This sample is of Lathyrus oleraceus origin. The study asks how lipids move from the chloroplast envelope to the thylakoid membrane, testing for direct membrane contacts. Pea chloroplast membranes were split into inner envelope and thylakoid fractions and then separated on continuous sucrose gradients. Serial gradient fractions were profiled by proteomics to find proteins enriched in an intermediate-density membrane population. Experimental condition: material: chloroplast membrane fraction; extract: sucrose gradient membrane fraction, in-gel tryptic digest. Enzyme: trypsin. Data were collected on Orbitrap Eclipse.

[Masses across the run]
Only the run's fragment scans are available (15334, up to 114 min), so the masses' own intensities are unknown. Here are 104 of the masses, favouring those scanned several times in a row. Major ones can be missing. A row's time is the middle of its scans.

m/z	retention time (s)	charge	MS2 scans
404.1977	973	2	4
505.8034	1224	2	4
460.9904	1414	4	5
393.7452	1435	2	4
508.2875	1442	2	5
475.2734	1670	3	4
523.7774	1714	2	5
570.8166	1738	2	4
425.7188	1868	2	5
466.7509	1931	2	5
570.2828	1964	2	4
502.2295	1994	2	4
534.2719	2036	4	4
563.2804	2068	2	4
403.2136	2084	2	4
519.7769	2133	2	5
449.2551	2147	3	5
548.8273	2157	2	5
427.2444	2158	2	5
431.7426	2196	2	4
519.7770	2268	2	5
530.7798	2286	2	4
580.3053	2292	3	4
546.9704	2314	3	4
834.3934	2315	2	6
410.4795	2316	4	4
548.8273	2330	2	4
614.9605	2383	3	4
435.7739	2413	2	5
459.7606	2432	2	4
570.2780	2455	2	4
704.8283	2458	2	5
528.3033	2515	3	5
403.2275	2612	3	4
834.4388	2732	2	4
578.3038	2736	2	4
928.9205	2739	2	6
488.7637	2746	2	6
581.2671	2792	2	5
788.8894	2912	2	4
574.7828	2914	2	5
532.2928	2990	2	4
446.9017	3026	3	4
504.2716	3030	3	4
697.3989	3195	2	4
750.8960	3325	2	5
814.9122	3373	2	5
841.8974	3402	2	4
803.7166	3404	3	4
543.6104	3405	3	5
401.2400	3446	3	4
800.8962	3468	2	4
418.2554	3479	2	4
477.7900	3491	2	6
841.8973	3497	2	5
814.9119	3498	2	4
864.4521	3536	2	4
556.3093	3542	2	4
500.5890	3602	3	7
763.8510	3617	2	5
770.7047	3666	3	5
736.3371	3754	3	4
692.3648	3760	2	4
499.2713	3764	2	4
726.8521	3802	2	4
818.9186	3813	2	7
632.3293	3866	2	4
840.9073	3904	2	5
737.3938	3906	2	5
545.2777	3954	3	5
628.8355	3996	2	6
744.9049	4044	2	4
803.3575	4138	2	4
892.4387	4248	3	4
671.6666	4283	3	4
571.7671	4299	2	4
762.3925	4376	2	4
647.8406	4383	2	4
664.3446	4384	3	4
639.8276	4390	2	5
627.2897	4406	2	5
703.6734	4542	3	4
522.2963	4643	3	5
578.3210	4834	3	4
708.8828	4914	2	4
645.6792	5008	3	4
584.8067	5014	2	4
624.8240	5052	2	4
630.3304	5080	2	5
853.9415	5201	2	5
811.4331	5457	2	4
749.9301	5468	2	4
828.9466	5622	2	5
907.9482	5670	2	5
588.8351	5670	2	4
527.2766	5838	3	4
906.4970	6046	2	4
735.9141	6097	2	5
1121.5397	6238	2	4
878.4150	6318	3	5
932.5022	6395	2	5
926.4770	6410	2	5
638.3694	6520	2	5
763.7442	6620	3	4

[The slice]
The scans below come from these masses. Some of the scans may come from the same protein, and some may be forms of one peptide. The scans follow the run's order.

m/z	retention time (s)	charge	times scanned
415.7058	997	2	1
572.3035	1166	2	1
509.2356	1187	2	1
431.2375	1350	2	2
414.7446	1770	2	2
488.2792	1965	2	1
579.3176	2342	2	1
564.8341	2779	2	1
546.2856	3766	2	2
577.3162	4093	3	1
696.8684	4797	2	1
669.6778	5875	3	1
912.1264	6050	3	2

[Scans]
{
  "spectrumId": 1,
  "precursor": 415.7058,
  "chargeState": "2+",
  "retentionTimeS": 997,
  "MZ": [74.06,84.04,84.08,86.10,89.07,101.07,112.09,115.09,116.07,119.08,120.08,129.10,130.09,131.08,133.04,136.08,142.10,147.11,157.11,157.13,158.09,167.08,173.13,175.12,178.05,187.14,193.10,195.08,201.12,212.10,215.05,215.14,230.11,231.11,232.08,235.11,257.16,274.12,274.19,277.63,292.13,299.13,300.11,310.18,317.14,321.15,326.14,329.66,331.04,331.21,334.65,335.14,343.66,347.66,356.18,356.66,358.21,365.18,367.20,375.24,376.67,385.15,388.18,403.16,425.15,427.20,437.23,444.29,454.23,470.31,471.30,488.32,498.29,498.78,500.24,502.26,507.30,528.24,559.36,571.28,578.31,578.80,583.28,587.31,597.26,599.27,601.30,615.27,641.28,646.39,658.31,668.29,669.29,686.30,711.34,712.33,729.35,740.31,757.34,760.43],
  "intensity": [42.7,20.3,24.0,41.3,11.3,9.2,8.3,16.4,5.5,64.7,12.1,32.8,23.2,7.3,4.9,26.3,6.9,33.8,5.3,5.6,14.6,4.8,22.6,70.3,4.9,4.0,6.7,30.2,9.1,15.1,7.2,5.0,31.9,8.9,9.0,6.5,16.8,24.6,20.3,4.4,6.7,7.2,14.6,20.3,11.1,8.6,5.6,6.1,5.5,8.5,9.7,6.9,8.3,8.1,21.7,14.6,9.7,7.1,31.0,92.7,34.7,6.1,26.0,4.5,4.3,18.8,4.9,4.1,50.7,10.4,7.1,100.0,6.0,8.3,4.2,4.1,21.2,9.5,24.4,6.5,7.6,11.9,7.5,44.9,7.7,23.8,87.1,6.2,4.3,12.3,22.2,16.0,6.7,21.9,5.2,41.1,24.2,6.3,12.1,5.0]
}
Annotation: 147.11: y1; 310.18: y2; 367.20: y3; 454.23: y4; 601.30: y5; 230.11: b2; 129.10: y1-H2O; 130.09: y1-NH3; 583.28: y5-H2O; 711.34: y6-H2O; 712.33: y6-NH3; 356.18: y6-H2O^2; 356.66: y6-NH3^2; 212.10: b2-H2O; 74.06: a1; 274.12: int FSG-H2O; 292.13: int FSG; 84.04: imm Q-NH3; 84.08: imm K-NH3; 101.07: imm Q; 120.08: imm F; 136.08: imm Y
Call: TQFSGYK
Confidence: firm, 99%
Competing matches: none close
From: Uncharacterized protein (KIW84_074711, A0A9D4VRY9)
Looks chimeric with: AC(cam)RPNSALTVR, 3+, precursor 415.56. Ions: 175.12: y1; 232.08: b2; 274.19: y2; 375.24: y3; 388.18: b3; 488.32: y4; 559.36: y5; 599.27: b5; 646.39: y6; 686.30: b6; 757.34: b7; 760.43: y7

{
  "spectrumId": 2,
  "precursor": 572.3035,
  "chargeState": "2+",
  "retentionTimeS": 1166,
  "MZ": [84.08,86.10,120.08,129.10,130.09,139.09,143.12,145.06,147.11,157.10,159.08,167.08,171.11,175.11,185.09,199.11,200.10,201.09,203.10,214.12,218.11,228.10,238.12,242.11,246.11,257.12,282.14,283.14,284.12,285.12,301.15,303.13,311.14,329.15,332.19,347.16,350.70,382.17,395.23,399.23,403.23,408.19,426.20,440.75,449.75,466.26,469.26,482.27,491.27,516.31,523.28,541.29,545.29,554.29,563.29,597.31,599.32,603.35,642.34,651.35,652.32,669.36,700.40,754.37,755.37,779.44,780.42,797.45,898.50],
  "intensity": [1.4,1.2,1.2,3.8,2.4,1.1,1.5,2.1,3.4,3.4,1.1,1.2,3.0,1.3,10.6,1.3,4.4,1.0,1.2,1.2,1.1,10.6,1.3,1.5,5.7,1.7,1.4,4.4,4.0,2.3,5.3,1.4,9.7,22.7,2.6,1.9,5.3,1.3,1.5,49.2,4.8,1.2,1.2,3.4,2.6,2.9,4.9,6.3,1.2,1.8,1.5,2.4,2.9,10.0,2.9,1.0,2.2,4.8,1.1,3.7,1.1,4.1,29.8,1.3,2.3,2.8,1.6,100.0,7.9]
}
Annotation: 147.11: y1; 332.19: y3; 403.23: y4; 516.31: y5; 603.35: y6; 700.40: y7; 350.70: y7^2; 797.45: y8; 399.23: y8^2; 898.50: y9; 449.75: y9^2; 145.06: b2; 246.11: b3; 347.16: b4; 129.10: y1-H2O; 130.09: y1-NH3; 779.44: y8-H2O; 780.42: y8-NH3; 440.75: y9-H2O^2; 491.27: y10-H2O^2; 228.10: b3-H2O; 329.15: b4-H2O; 426.20: b5-H2O; 218.11: a3; 563.29: prec-H2O^2; 157.10: int PS-CO; 159.08: int GT; 167.08: int PS-H2O; 171.11: int TP-CO; 175.11: int TT-CO; 185.09: int PS; 199.11: int TP; 203.10: int TT; 257.12: int AGQ; 282.14: int PPS; 395.23: int PPSI; 466.26: int PPSIA; 554.29: int PSIAGQ; 84.08: imm K-NH3; 86.10: imm L/I
Call: SGTTPPSIAGQK
Confidence: firm, 99%
Competing matches: none close
From: Band 7 domain-containing protein (KIW84_052216, A0A9D5AEM3)

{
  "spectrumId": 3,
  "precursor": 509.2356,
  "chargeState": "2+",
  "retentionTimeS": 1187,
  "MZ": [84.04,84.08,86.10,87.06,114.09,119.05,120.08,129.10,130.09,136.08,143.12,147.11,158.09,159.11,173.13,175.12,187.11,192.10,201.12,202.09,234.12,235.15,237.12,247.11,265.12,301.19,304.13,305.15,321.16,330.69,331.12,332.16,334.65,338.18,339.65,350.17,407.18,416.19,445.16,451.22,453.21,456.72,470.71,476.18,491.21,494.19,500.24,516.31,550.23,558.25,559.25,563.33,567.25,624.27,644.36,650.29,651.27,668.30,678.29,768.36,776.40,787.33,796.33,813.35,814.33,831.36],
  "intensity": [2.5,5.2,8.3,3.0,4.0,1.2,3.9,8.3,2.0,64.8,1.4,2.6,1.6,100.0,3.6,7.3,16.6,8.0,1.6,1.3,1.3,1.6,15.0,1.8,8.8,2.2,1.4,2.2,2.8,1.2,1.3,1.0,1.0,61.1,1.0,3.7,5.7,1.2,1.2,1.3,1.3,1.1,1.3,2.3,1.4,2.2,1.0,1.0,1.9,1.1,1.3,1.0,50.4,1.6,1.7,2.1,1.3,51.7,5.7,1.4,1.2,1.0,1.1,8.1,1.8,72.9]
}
Annotation: 175.12: y1; 338.18: y2; 453.21: y3; 567.25: y5; 668.30: y6; 334.65: y6^2; 831.36: y7; 416.19: y7^2; 187.11: b2; 350.17: b3; 451.22: b4; 158.09: y1-NH3; 321.16: y2-NH3; 247.11: y4-NH3^2; 550.23: y5-NH3; 650.29: y6-H2O; 651.27: y6-NH3; 813.35: y7-H2O; 814.33: y7-NH3; 407.18: y7-H2O^2; 456.72: y8-H2O^2; 332.16: b3-H2O; 159.11: a2; 237.12: int YT-CO; 265.12: int YT; 331.12: int TGGD; 136.08: imm Y
Call: SVYTGGDYR
Confidence: firm, 99%
Competing matches: none close
From: Complex III subunit II (KIW84_070535, A0A9D4VI25)

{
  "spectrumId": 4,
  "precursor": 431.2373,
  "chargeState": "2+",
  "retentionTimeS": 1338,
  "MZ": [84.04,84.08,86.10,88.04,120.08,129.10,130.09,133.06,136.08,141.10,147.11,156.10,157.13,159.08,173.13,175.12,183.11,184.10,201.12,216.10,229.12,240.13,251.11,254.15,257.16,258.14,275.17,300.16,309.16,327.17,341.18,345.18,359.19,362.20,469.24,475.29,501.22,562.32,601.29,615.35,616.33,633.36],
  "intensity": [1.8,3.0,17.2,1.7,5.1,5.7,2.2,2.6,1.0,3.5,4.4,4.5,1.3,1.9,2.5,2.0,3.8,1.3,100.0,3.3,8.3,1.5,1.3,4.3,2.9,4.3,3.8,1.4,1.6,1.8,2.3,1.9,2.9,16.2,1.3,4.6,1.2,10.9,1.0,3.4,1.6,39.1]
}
Annotation: 147.11: y1; 275.17: y2; 362.20: y3; 475.29: y4; 562.32: y5; 633.36: y6; 229.12: b2; 300.16: b3; 129.10: y1-H2O; 130.09: y1-NH3; 257.16: y2-H2O; 258.14: y2-NH3; 345.18: y3-NH3; 615.35: y6-H2O; 616.33: y6-NH3; 88.04: a1; 201.12: a2; 159.08: int AS; 216.10: int SQ; 359.19: int ASIS; 84.04: imm Q-NH3; 84.08: imm K-NH3; 86.10: imm L/I
Call: DIASISQK
Confidence: firm, 99%
Competing matches: none close
From: Complex III subunit II (KIW84_070535, A0A9D4VI25)

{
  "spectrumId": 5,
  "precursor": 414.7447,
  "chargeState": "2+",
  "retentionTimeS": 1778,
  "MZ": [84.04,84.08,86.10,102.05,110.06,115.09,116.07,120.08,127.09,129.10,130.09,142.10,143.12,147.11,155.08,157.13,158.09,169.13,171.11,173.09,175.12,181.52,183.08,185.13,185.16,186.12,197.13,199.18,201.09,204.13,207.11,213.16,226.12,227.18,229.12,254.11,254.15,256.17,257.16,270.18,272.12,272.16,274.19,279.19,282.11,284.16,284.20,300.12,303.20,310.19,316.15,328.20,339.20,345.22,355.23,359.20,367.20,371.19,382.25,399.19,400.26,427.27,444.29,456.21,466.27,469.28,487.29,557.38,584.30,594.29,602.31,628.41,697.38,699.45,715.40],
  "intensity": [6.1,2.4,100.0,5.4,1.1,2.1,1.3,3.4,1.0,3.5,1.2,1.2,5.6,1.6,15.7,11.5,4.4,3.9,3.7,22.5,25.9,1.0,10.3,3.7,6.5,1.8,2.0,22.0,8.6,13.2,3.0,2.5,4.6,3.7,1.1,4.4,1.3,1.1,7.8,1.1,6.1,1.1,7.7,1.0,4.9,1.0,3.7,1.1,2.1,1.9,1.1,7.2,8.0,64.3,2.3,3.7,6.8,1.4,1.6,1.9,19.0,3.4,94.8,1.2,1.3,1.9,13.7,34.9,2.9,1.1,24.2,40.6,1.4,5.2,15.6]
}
Annotation: 147.11: y1; 204.13: y2; 303.20: y3; 400.26: y4; 487.29: y5; 602.31: y6; 715.40: y7; 227.18: b2; 129.10: y1-H2O; 130.09: y1-NH3; 186.12: y2-H2O; 382.25: y4-H2O; 469.28: y5-H2O; 584.30: y6-H2O; 697.38: y7-H2O; 199.18: a2; 254.15: int PVG; 282.11: int DSP-H2O; 284.16: int SPV; 300.12: int DSP; 316.15: int LDS; 399.19: int DSPV; 84.08: imm K-NH3; 86.10: imm L/I
Call: ILDSPVGK
Confidence: firm, 99%
Competing matches: none close
From: Uncharacterized protein (KIW84_074711, A0A9D4VRY9)
Looks chimeric with: EAALVAVR, 2+, precursor 414.75. Ions: 175.12: y1; 201.09: b2; 272.12: b3; 274.19: y2; 345.22: y3; 444.29: y4; 557.38: y5; 628.41: y6; 699.45: y7

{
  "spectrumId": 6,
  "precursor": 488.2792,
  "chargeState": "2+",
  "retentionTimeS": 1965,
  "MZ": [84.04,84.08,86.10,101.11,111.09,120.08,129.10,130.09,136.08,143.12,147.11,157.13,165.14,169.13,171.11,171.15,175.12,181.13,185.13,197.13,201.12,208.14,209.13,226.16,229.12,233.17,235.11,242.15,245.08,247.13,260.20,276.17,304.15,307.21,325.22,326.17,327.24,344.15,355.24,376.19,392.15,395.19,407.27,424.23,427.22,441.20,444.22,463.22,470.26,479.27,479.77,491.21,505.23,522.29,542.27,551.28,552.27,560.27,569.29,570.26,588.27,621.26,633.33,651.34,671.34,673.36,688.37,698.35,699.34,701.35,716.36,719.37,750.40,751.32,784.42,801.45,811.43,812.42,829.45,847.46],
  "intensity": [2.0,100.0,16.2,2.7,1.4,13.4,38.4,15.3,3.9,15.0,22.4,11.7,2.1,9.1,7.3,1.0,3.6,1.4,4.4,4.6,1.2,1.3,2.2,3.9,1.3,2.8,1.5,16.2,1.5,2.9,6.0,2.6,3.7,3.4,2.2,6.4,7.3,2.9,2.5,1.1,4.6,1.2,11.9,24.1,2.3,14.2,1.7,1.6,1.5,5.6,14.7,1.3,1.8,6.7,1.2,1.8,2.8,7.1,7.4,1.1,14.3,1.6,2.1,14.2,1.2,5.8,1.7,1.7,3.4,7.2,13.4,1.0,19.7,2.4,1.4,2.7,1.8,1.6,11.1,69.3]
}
Annotation: 147.11: y1; 260.20: y2; 407.27: y3; 522.29: y4; 651.34: y5; 326.17: y5^2; 750.40: y6; 847.46: y7; 424.23: y7^2; 226.16: b2; 325.22: b3; 569.29: b5; 716.36: b6; 829.45: b7; 129.10: y1-H2O; 130.09: y1-NH3; 633.33: y5-H2O; 208.14: b2-H2O; 209.13: b2-NH3; 307.21: b3-H2O; 551.28: b5-H2O; 552.27: b5-NH3; 698.35: b6-H2O; 699.34: b6-NH3; 811.43: b7-H2O; 812.42: b7-NH3; 101.11: a1; 688.37: a6; 801.45: a7; 479.27: prec-H2O^2; 479.77: prec-NH3^2; 169.13: int PV-CO; 197.13: int PV; 201.12: int VE-CO; 229.12: int VE; 245.08: int ED; 344.15: int VED; 376.19: int DFL; 392.15: int EDF; 441.20: int PVED; 491.21: int VEDF; 505.23: int EDFL; 588.27: int PVEDF; 701.35: int PVEDFL; 84.04: imm E-H2O; 84.08: imm K-NH3; 86.10: imm L/I; 120.08: imm F
Call: KPVEDFLK
Confidence: firm, 99%
Competing matches: none close
From: Complex III subunit II (KIW84_070535, A0A9D4VI25)

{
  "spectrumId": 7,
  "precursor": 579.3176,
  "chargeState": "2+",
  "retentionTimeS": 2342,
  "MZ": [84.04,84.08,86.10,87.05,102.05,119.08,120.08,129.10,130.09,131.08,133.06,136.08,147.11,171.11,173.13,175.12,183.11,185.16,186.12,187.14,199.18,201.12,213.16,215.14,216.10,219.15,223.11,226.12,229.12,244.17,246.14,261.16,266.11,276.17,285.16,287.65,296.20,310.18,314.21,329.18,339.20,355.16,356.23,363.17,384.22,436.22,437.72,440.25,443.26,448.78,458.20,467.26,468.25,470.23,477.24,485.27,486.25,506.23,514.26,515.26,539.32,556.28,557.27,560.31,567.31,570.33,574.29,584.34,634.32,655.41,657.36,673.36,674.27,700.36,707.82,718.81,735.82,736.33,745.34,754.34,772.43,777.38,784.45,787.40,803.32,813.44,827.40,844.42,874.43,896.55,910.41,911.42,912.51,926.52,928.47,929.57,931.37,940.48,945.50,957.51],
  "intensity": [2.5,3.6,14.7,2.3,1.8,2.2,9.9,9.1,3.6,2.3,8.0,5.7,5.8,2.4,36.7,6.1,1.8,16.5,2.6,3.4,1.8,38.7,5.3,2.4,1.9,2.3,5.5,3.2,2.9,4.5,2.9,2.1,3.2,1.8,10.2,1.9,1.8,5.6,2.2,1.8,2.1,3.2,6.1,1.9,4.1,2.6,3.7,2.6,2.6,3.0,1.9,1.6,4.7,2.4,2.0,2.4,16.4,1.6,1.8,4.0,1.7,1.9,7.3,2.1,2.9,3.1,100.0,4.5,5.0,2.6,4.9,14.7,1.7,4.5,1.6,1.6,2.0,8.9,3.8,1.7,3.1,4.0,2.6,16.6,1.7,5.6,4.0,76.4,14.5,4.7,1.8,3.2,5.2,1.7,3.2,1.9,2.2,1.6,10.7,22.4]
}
Annotation: 175.12: y1; 276.17: y2; 477.24: y4; 574.29: y5; 287.65: y5^2; 673.36: y6; 787.40: y7; 844.42: y8; 957.51: y9; 201.12: b2; 314.21: b3; 485.27: b5; 584.34: b6; 556.28: y5-H2O; 557.27: y5-NH3; 827.40: y8-NH3; 940.48: y9-NH3; 183.11: b2-H2O; 296.20: b3-H2O; 467.26: b5-H2O; 468.25: b5-NH3; 567.31: b6-NH3; 173.13: a2; 171.11: int IG; 216.10: int NT; 285.16: int IGN; 384.22: int IGNV; 86.10: imm L/I; 87.05: imm N
Call: SLIGNVPSNTR
Confidence: firm, 99%
Competing matches: none close
From: Band 7 domain-containing protein (KIW84_052216, A0A9D5AEM3)

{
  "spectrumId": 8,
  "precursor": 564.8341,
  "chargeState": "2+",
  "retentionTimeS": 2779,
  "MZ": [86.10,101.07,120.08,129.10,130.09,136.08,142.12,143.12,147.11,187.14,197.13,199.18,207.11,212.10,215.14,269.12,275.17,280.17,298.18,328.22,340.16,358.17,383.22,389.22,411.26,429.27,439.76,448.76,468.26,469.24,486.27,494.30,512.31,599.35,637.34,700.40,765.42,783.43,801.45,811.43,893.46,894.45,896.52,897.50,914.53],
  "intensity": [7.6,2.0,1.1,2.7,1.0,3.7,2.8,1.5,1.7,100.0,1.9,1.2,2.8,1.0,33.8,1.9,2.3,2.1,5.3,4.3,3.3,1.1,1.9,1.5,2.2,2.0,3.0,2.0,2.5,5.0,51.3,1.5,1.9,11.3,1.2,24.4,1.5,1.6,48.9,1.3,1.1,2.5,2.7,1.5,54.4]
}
Annotation: 147.11: y1; 275.17: y3; 389.22: y4; 486.27: y5; 599.35: y6; 700.40: y7; 801.45: y8; 914.53: y9; 215.14: b2; 328.22: b3; 429.27: b4; 129.10: y1-H2O; 130.09: y1-NH3; 469.24: y5-NH3; 783.43: y8-H2O; 896.52: y9-H2O; 897.50: y9-NH3; 448.76: y9-H2O^2; 197.13: b2-H2O; 411.26: b4-H2O; 512.31: b5-H2O; 187.14: a2; 212.10: int PN; 269.12: int PNG; 340.16: int PNGA; 86.10: imm L/I
Call: TIITTLPNGAK
Confidence: firm, 99%
Competing matches: none close
From: Complex III subunit II (KIW84_070535, A0A9D4VI25)

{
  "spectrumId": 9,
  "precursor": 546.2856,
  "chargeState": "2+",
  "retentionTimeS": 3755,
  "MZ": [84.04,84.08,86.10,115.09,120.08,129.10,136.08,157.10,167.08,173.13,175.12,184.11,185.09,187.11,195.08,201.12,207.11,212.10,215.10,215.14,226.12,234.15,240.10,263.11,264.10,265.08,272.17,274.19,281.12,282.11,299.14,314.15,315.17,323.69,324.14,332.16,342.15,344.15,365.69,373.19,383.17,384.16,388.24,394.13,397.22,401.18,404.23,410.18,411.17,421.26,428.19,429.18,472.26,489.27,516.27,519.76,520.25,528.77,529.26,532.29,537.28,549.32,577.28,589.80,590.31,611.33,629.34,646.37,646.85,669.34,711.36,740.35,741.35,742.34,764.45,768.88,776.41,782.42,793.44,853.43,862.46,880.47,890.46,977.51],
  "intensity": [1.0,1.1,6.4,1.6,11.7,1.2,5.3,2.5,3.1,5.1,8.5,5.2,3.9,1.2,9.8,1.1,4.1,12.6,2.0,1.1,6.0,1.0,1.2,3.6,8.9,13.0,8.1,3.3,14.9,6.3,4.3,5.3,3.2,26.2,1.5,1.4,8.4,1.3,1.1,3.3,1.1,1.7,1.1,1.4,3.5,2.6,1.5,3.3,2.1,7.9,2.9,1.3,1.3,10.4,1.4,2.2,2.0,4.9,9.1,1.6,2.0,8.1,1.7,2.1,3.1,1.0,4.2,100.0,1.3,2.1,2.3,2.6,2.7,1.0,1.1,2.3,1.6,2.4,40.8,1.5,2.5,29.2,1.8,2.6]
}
Annotation: 175.12: y1; 274.19: y2; 421.26: y3; 549.32: y4; 646.37: y5; 323.69: y5^2; 793.44: y6; 397.22: y6^2; 880.47: y7; 489.27: y8^2; 212.10: b2; 299.14: b3; 404.23: y3-NH3; 532.29: y4-NH3; 629.34: y5-NH3; 315.17: y5-NH3^2; 776.41: y6-NH3; 862.46: y7-H2O; 195.08: b2-NH3; 281.12: b3-H2O; 282.11: b3-NH3; 428.19: b4-H2O; 429.18: b4-NH3; 184.11: a2; 537.28: prec-H2O^2; 157.10: int PS-CO; 167.08: int PS-H2O; 185.09: int PS; 226.12: int PQ; 314.15: int PSF-H2O; 332.16: int PSF; 373.19: int FPQ; 472.26: int PQFV; 520.25: int FPQF; 84.04: imm Q-NH3; 120.08: imm F
Call: NPSFPQFVR
Confidence: firm, 99%
Competing matches: none close
From: Protein TIC 20 (KIW84_033405, A0A9D5B326)

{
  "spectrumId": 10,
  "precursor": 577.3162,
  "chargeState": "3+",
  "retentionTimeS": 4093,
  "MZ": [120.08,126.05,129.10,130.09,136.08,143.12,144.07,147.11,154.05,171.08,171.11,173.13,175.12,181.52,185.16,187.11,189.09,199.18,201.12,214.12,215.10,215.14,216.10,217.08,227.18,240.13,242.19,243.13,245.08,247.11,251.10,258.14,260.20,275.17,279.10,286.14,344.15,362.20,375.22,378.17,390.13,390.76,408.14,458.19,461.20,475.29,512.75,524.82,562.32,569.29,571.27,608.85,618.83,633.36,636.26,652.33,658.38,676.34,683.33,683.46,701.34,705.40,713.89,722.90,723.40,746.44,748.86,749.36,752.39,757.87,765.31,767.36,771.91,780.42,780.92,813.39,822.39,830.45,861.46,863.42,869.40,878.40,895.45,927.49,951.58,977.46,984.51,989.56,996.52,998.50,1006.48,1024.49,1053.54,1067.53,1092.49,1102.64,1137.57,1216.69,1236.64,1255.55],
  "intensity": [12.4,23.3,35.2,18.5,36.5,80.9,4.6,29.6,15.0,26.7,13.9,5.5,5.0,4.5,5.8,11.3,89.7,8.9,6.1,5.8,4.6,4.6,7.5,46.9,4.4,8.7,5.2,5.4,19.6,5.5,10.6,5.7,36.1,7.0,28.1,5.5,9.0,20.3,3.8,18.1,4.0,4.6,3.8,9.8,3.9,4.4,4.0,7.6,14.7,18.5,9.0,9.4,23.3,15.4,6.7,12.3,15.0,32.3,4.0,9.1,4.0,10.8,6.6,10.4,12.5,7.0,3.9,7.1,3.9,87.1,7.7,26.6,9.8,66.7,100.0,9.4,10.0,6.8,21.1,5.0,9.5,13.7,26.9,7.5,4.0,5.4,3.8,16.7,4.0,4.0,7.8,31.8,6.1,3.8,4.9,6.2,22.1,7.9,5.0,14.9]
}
Compared with scan 4, this peptide measures about 868.47 Da heavier. The peaks in common include scan 4's y1, y2, y3, y4, y5 and y6.
Annotation: 147.11: y1; 275.17: y2; 362.20: y3; 475.29: y4; 562.32: y5; 633.36: y6; 746.44: y7; 861.46: y8; 989.56: y9; 1102.64: y10; 1216.69: y11; 608.85: y11^2; 658.38: y12^2; 722.90: y13^2; 780.42: y14^2; 171.11: b2; 286.14: b3; 129.10: y1-H2O; 130.09: y1-NH3; 713.89: y13-H2O^2; 771.91: y14-NH3^2; 143.12: a2; 258.14: a3; 344.15: int VDE; 458.19: int DEVN; 723.40: y13^2 13C; 780.92: y14^2 13C
Call: AVDEVNLKDIASISQK
Confidence: firm, 99%
Competing matches: none close
From: Complex III subunit II (KIW84_070535, A0A9D4VI25)
Looks chimeric with: SEYDVLEKDYNDLK, 3+, precursor 577.61. Ions: 217.08: b2; 260.20: y2; 375.22: y3; 652.33: y5; 767.36: y6; 895.45: y7; 1024.49: y8; 1137.57: y9

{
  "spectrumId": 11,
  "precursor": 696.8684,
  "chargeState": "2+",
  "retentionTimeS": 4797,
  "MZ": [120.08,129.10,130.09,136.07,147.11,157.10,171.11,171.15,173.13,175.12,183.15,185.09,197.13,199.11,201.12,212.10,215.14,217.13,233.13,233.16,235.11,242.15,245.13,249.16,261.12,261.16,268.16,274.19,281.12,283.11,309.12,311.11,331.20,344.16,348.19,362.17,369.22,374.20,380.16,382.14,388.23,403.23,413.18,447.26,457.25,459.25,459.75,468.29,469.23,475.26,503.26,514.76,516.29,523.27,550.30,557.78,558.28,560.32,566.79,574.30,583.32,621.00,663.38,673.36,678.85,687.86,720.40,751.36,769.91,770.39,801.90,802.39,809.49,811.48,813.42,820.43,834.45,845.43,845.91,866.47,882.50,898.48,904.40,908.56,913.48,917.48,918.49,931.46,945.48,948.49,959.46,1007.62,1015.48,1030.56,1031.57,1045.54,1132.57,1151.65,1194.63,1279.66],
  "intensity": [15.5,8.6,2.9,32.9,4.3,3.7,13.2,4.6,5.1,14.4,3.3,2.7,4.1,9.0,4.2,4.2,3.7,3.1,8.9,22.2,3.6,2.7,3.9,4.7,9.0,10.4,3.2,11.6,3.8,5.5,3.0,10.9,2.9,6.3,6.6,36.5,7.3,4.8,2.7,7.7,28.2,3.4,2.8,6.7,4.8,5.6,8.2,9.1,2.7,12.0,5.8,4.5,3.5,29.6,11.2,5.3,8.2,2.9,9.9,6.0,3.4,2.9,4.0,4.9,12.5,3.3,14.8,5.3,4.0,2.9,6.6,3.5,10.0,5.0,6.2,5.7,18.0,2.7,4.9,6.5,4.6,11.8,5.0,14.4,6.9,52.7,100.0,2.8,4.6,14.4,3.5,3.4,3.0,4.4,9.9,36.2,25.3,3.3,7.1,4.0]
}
Annotation: 175.12: y1; 274.19: y2; 403.23: y3; 550.30: y4; 663.38: y5; 720.40: y6; 834.45: y7; 948.49: y8; 1045.54: y9; 523.27: y9^2; 1132.57: y10; 566.79: y10^2; 261.16: b2; 348.19: b3; 931.46: y8-NH3; 514.76: y9-NH3^2; 557.78: y10-H2O^2; 558.28: y10-NH3^2; 233.16: a2; 687.86: prec-H2O^2; 413.18: int SPNN; 120.08: imm F
Call: LFSPNNGLFEVR
Confidence: firm, 99%
Competing matches: none close
From: DUF2470 domain-containing protein (KIW84_076826, A0A9D4ZZY9)

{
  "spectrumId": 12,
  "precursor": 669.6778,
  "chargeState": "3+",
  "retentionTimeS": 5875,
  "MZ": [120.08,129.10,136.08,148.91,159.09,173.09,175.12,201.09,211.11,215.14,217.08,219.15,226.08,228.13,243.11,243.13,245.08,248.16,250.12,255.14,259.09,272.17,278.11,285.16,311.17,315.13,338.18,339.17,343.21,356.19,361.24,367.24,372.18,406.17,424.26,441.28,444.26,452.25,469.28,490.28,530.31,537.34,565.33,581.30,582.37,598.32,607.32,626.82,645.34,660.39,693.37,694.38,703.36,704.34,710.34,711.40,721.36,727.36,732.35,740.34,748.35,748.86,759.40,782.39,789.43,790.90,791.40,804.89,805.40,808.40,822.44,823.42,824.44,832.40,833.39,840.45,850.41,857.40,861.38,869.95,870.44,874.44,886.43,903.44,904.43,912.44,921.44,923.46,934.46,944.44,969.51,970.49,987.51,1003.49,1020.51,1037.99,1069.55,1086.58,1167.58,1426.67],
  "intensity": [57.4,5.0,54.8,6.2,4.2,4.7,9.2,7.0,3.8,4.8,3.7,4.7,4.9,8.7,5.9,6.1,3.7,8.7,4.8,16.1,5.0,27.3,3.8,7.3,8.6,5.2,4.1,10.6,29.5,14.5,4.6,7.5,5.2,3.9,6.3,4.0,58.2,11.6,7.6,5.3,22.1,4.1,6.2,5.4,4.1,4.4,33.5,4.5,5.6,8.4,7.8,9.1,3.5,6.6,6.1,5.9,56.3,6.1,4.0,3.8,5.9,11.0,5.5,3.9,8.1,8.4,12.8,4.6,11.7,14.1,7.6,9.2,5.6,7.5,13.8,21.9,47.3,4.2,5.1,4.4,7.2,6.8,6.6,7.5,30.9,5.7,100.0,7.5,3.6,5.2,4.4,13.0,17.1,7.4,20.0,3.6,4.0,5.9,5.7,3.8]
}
Annotation: 175.12: y1; 272.17: y2; 343.21: y3; 444.26: y4; 607.32: y5; 721.36: y6; 850.41: y7; 921.44: y8; 1020.51: y9; 1167.58: y10; 228.13: b2; 285.16: b3; 356.19: b4; 469.28: b5; 582.37: b6; 711.40: b7; 840.45: b8; 987.51: b9; 1086.58: b10; 255.14: y2-NH3; 703.36: y6-H2O; 704.34: y6-NH3; 832.40: y7-H2O; 833.39: y7-NH3; 903.44: y8-H2O; 1003.49: y9-NH3; 211.11: b2-NH3; 338.18: b4-H2O; 339.17: b4-NH3; 452.25: b5-NH3; 565.33: b6-NH3; 694.38: b7-NH3; 822.44: b8-H2O; 823.42: b8-NH3; 969.51: b9-H2O; 970.49: b9-NH3; 1069.55: b10-NH3; 441.28: a5; 173.09: int TA; 201.09: int AE; 215.14: int LE-CO; 243.11: int NGA; 243.13: int LE; 250.12: int NY-CO; 259.09: int EE; 278.11: int NY; 315.13: int AEN; 372.18: int LEE; 120.08: imm F; 136.08: imm Y
Call: LNGALLEEFVAENYTAPR
Confidence: firm, 98%
Competing matches: none close
From: Complex III subunit II (KIW84_070535, A0A9D4VI25)

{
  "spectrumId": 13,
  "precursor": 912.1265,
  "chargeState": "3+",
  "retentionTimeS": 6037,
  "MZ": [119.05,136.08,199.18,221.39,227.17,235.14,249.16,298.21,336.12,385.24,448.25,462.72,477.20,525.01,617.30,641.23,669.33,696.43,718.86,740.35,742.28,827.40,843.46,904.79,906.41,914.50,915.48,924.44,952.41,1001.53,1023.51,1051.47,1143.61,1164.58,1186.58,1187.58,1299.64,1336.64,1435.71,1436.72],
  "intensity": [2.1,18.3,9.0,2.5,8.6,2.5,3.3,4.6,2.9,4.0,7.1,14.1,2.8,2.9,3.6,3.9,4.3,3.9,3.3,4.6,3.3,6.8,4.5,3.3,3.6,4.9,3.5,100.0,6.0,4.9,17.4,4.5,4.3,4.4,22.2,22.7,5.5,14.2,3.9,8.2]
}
Annotation: 448.25: y4; 740.35: y6; 827.40: y7; 924.44: y8; 462.72: y8^2; 1023.51: y9; 1186.58: y10; 1299.64: y11; 227.17: b2; 298.21: b3; 385.24: b4; 696.43: b7; 843.46: b8; 914.50: b9; 1001.53: b10; 1164.58: b11; 1336.64: b13; 1435.71: b14; 906.41: y8-H2O; 199.18: a2; 336.12: int YGD; 477.20: int PSYE; 617.30: int PLTM(ox)AS; 136.08: imm Y; 1187.58: y10 13C
Call: LIASPLTM(ox)ASYGDVLYVPSYESVSR
Confidence: firm, 99%
Competing matches: none close
From: Complex III subunit II (KIW84_070535, A0A9D4VI25)

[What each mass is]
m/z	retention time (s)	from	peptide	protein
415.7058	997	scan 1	TQFSGYK	Uncharacterized protein (A0A9D4VRY9)
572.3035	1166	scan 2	SGTTPPSIAGQK	Band 7 domain-containing protein (A0A9D5AEM3)
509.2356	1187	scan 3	SVYTGGDYR	Complex III subunit II (A0A9D4VI25)
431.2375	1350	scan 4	DIASISQK	Complex III subunit II (A0A9D4VI25)
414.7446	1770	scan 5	ILDSPVGK	Uncharacterized protein (A0A9D4VRY9)
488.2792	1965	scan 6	KPVEDFLK	Complex III subunit II (A0A9D4VI25)
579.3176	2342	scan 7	SLIGNVPSNTR	Band 7 domain-containing protein (A0A9D5AEM3)
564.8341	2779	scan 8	TIITTLPNGAK	Complex III subunit II (A0A9D4VI25)
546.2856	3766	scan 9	NPSFPQFVR	Protein TIC 20 (A0A9D5B326)
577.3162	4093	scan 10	AVDEVNLKDIASISQK	Complex III subunit II (A0A9D4VI25)
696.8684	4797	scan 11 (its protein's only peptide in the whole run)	LFSPNNGLFEVR	DUF2470 domain-containing protein (A0A9D4ZZY9) (rests on one peptide)
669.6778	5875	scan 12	LNGALLEEFVAENYTAPR	Complex III subunit II (A0A9D4VI25)
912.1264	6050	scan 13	LIASPLTM(ox)ASYGDVLYVPSYESVSR	Complex III subunit II (A0A9D4VI25)

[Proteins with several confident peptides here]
- Scans 1 and 5: 2 peptides of Uncharacterized protein (KIW84_074711, A0A9D4VRY9). These scans cover residues 164-171 and 224-230 of its 277 residues.
- Scans 2 and 7: 2 peptides of Band 7 domain-containing protein (KIW84_052216, A0A9D5AEM3). These scans cover residues 346-368 of its 409 residues.
- Scans 3, 4, 6, 8, 10, 12 and 13: 7 peptides of Complex III subunit II (KIW84_070535, A0A9D4VI25). These scans cover residues 79-89, 241-258, 293-301 and 455-503 of its 508 residues.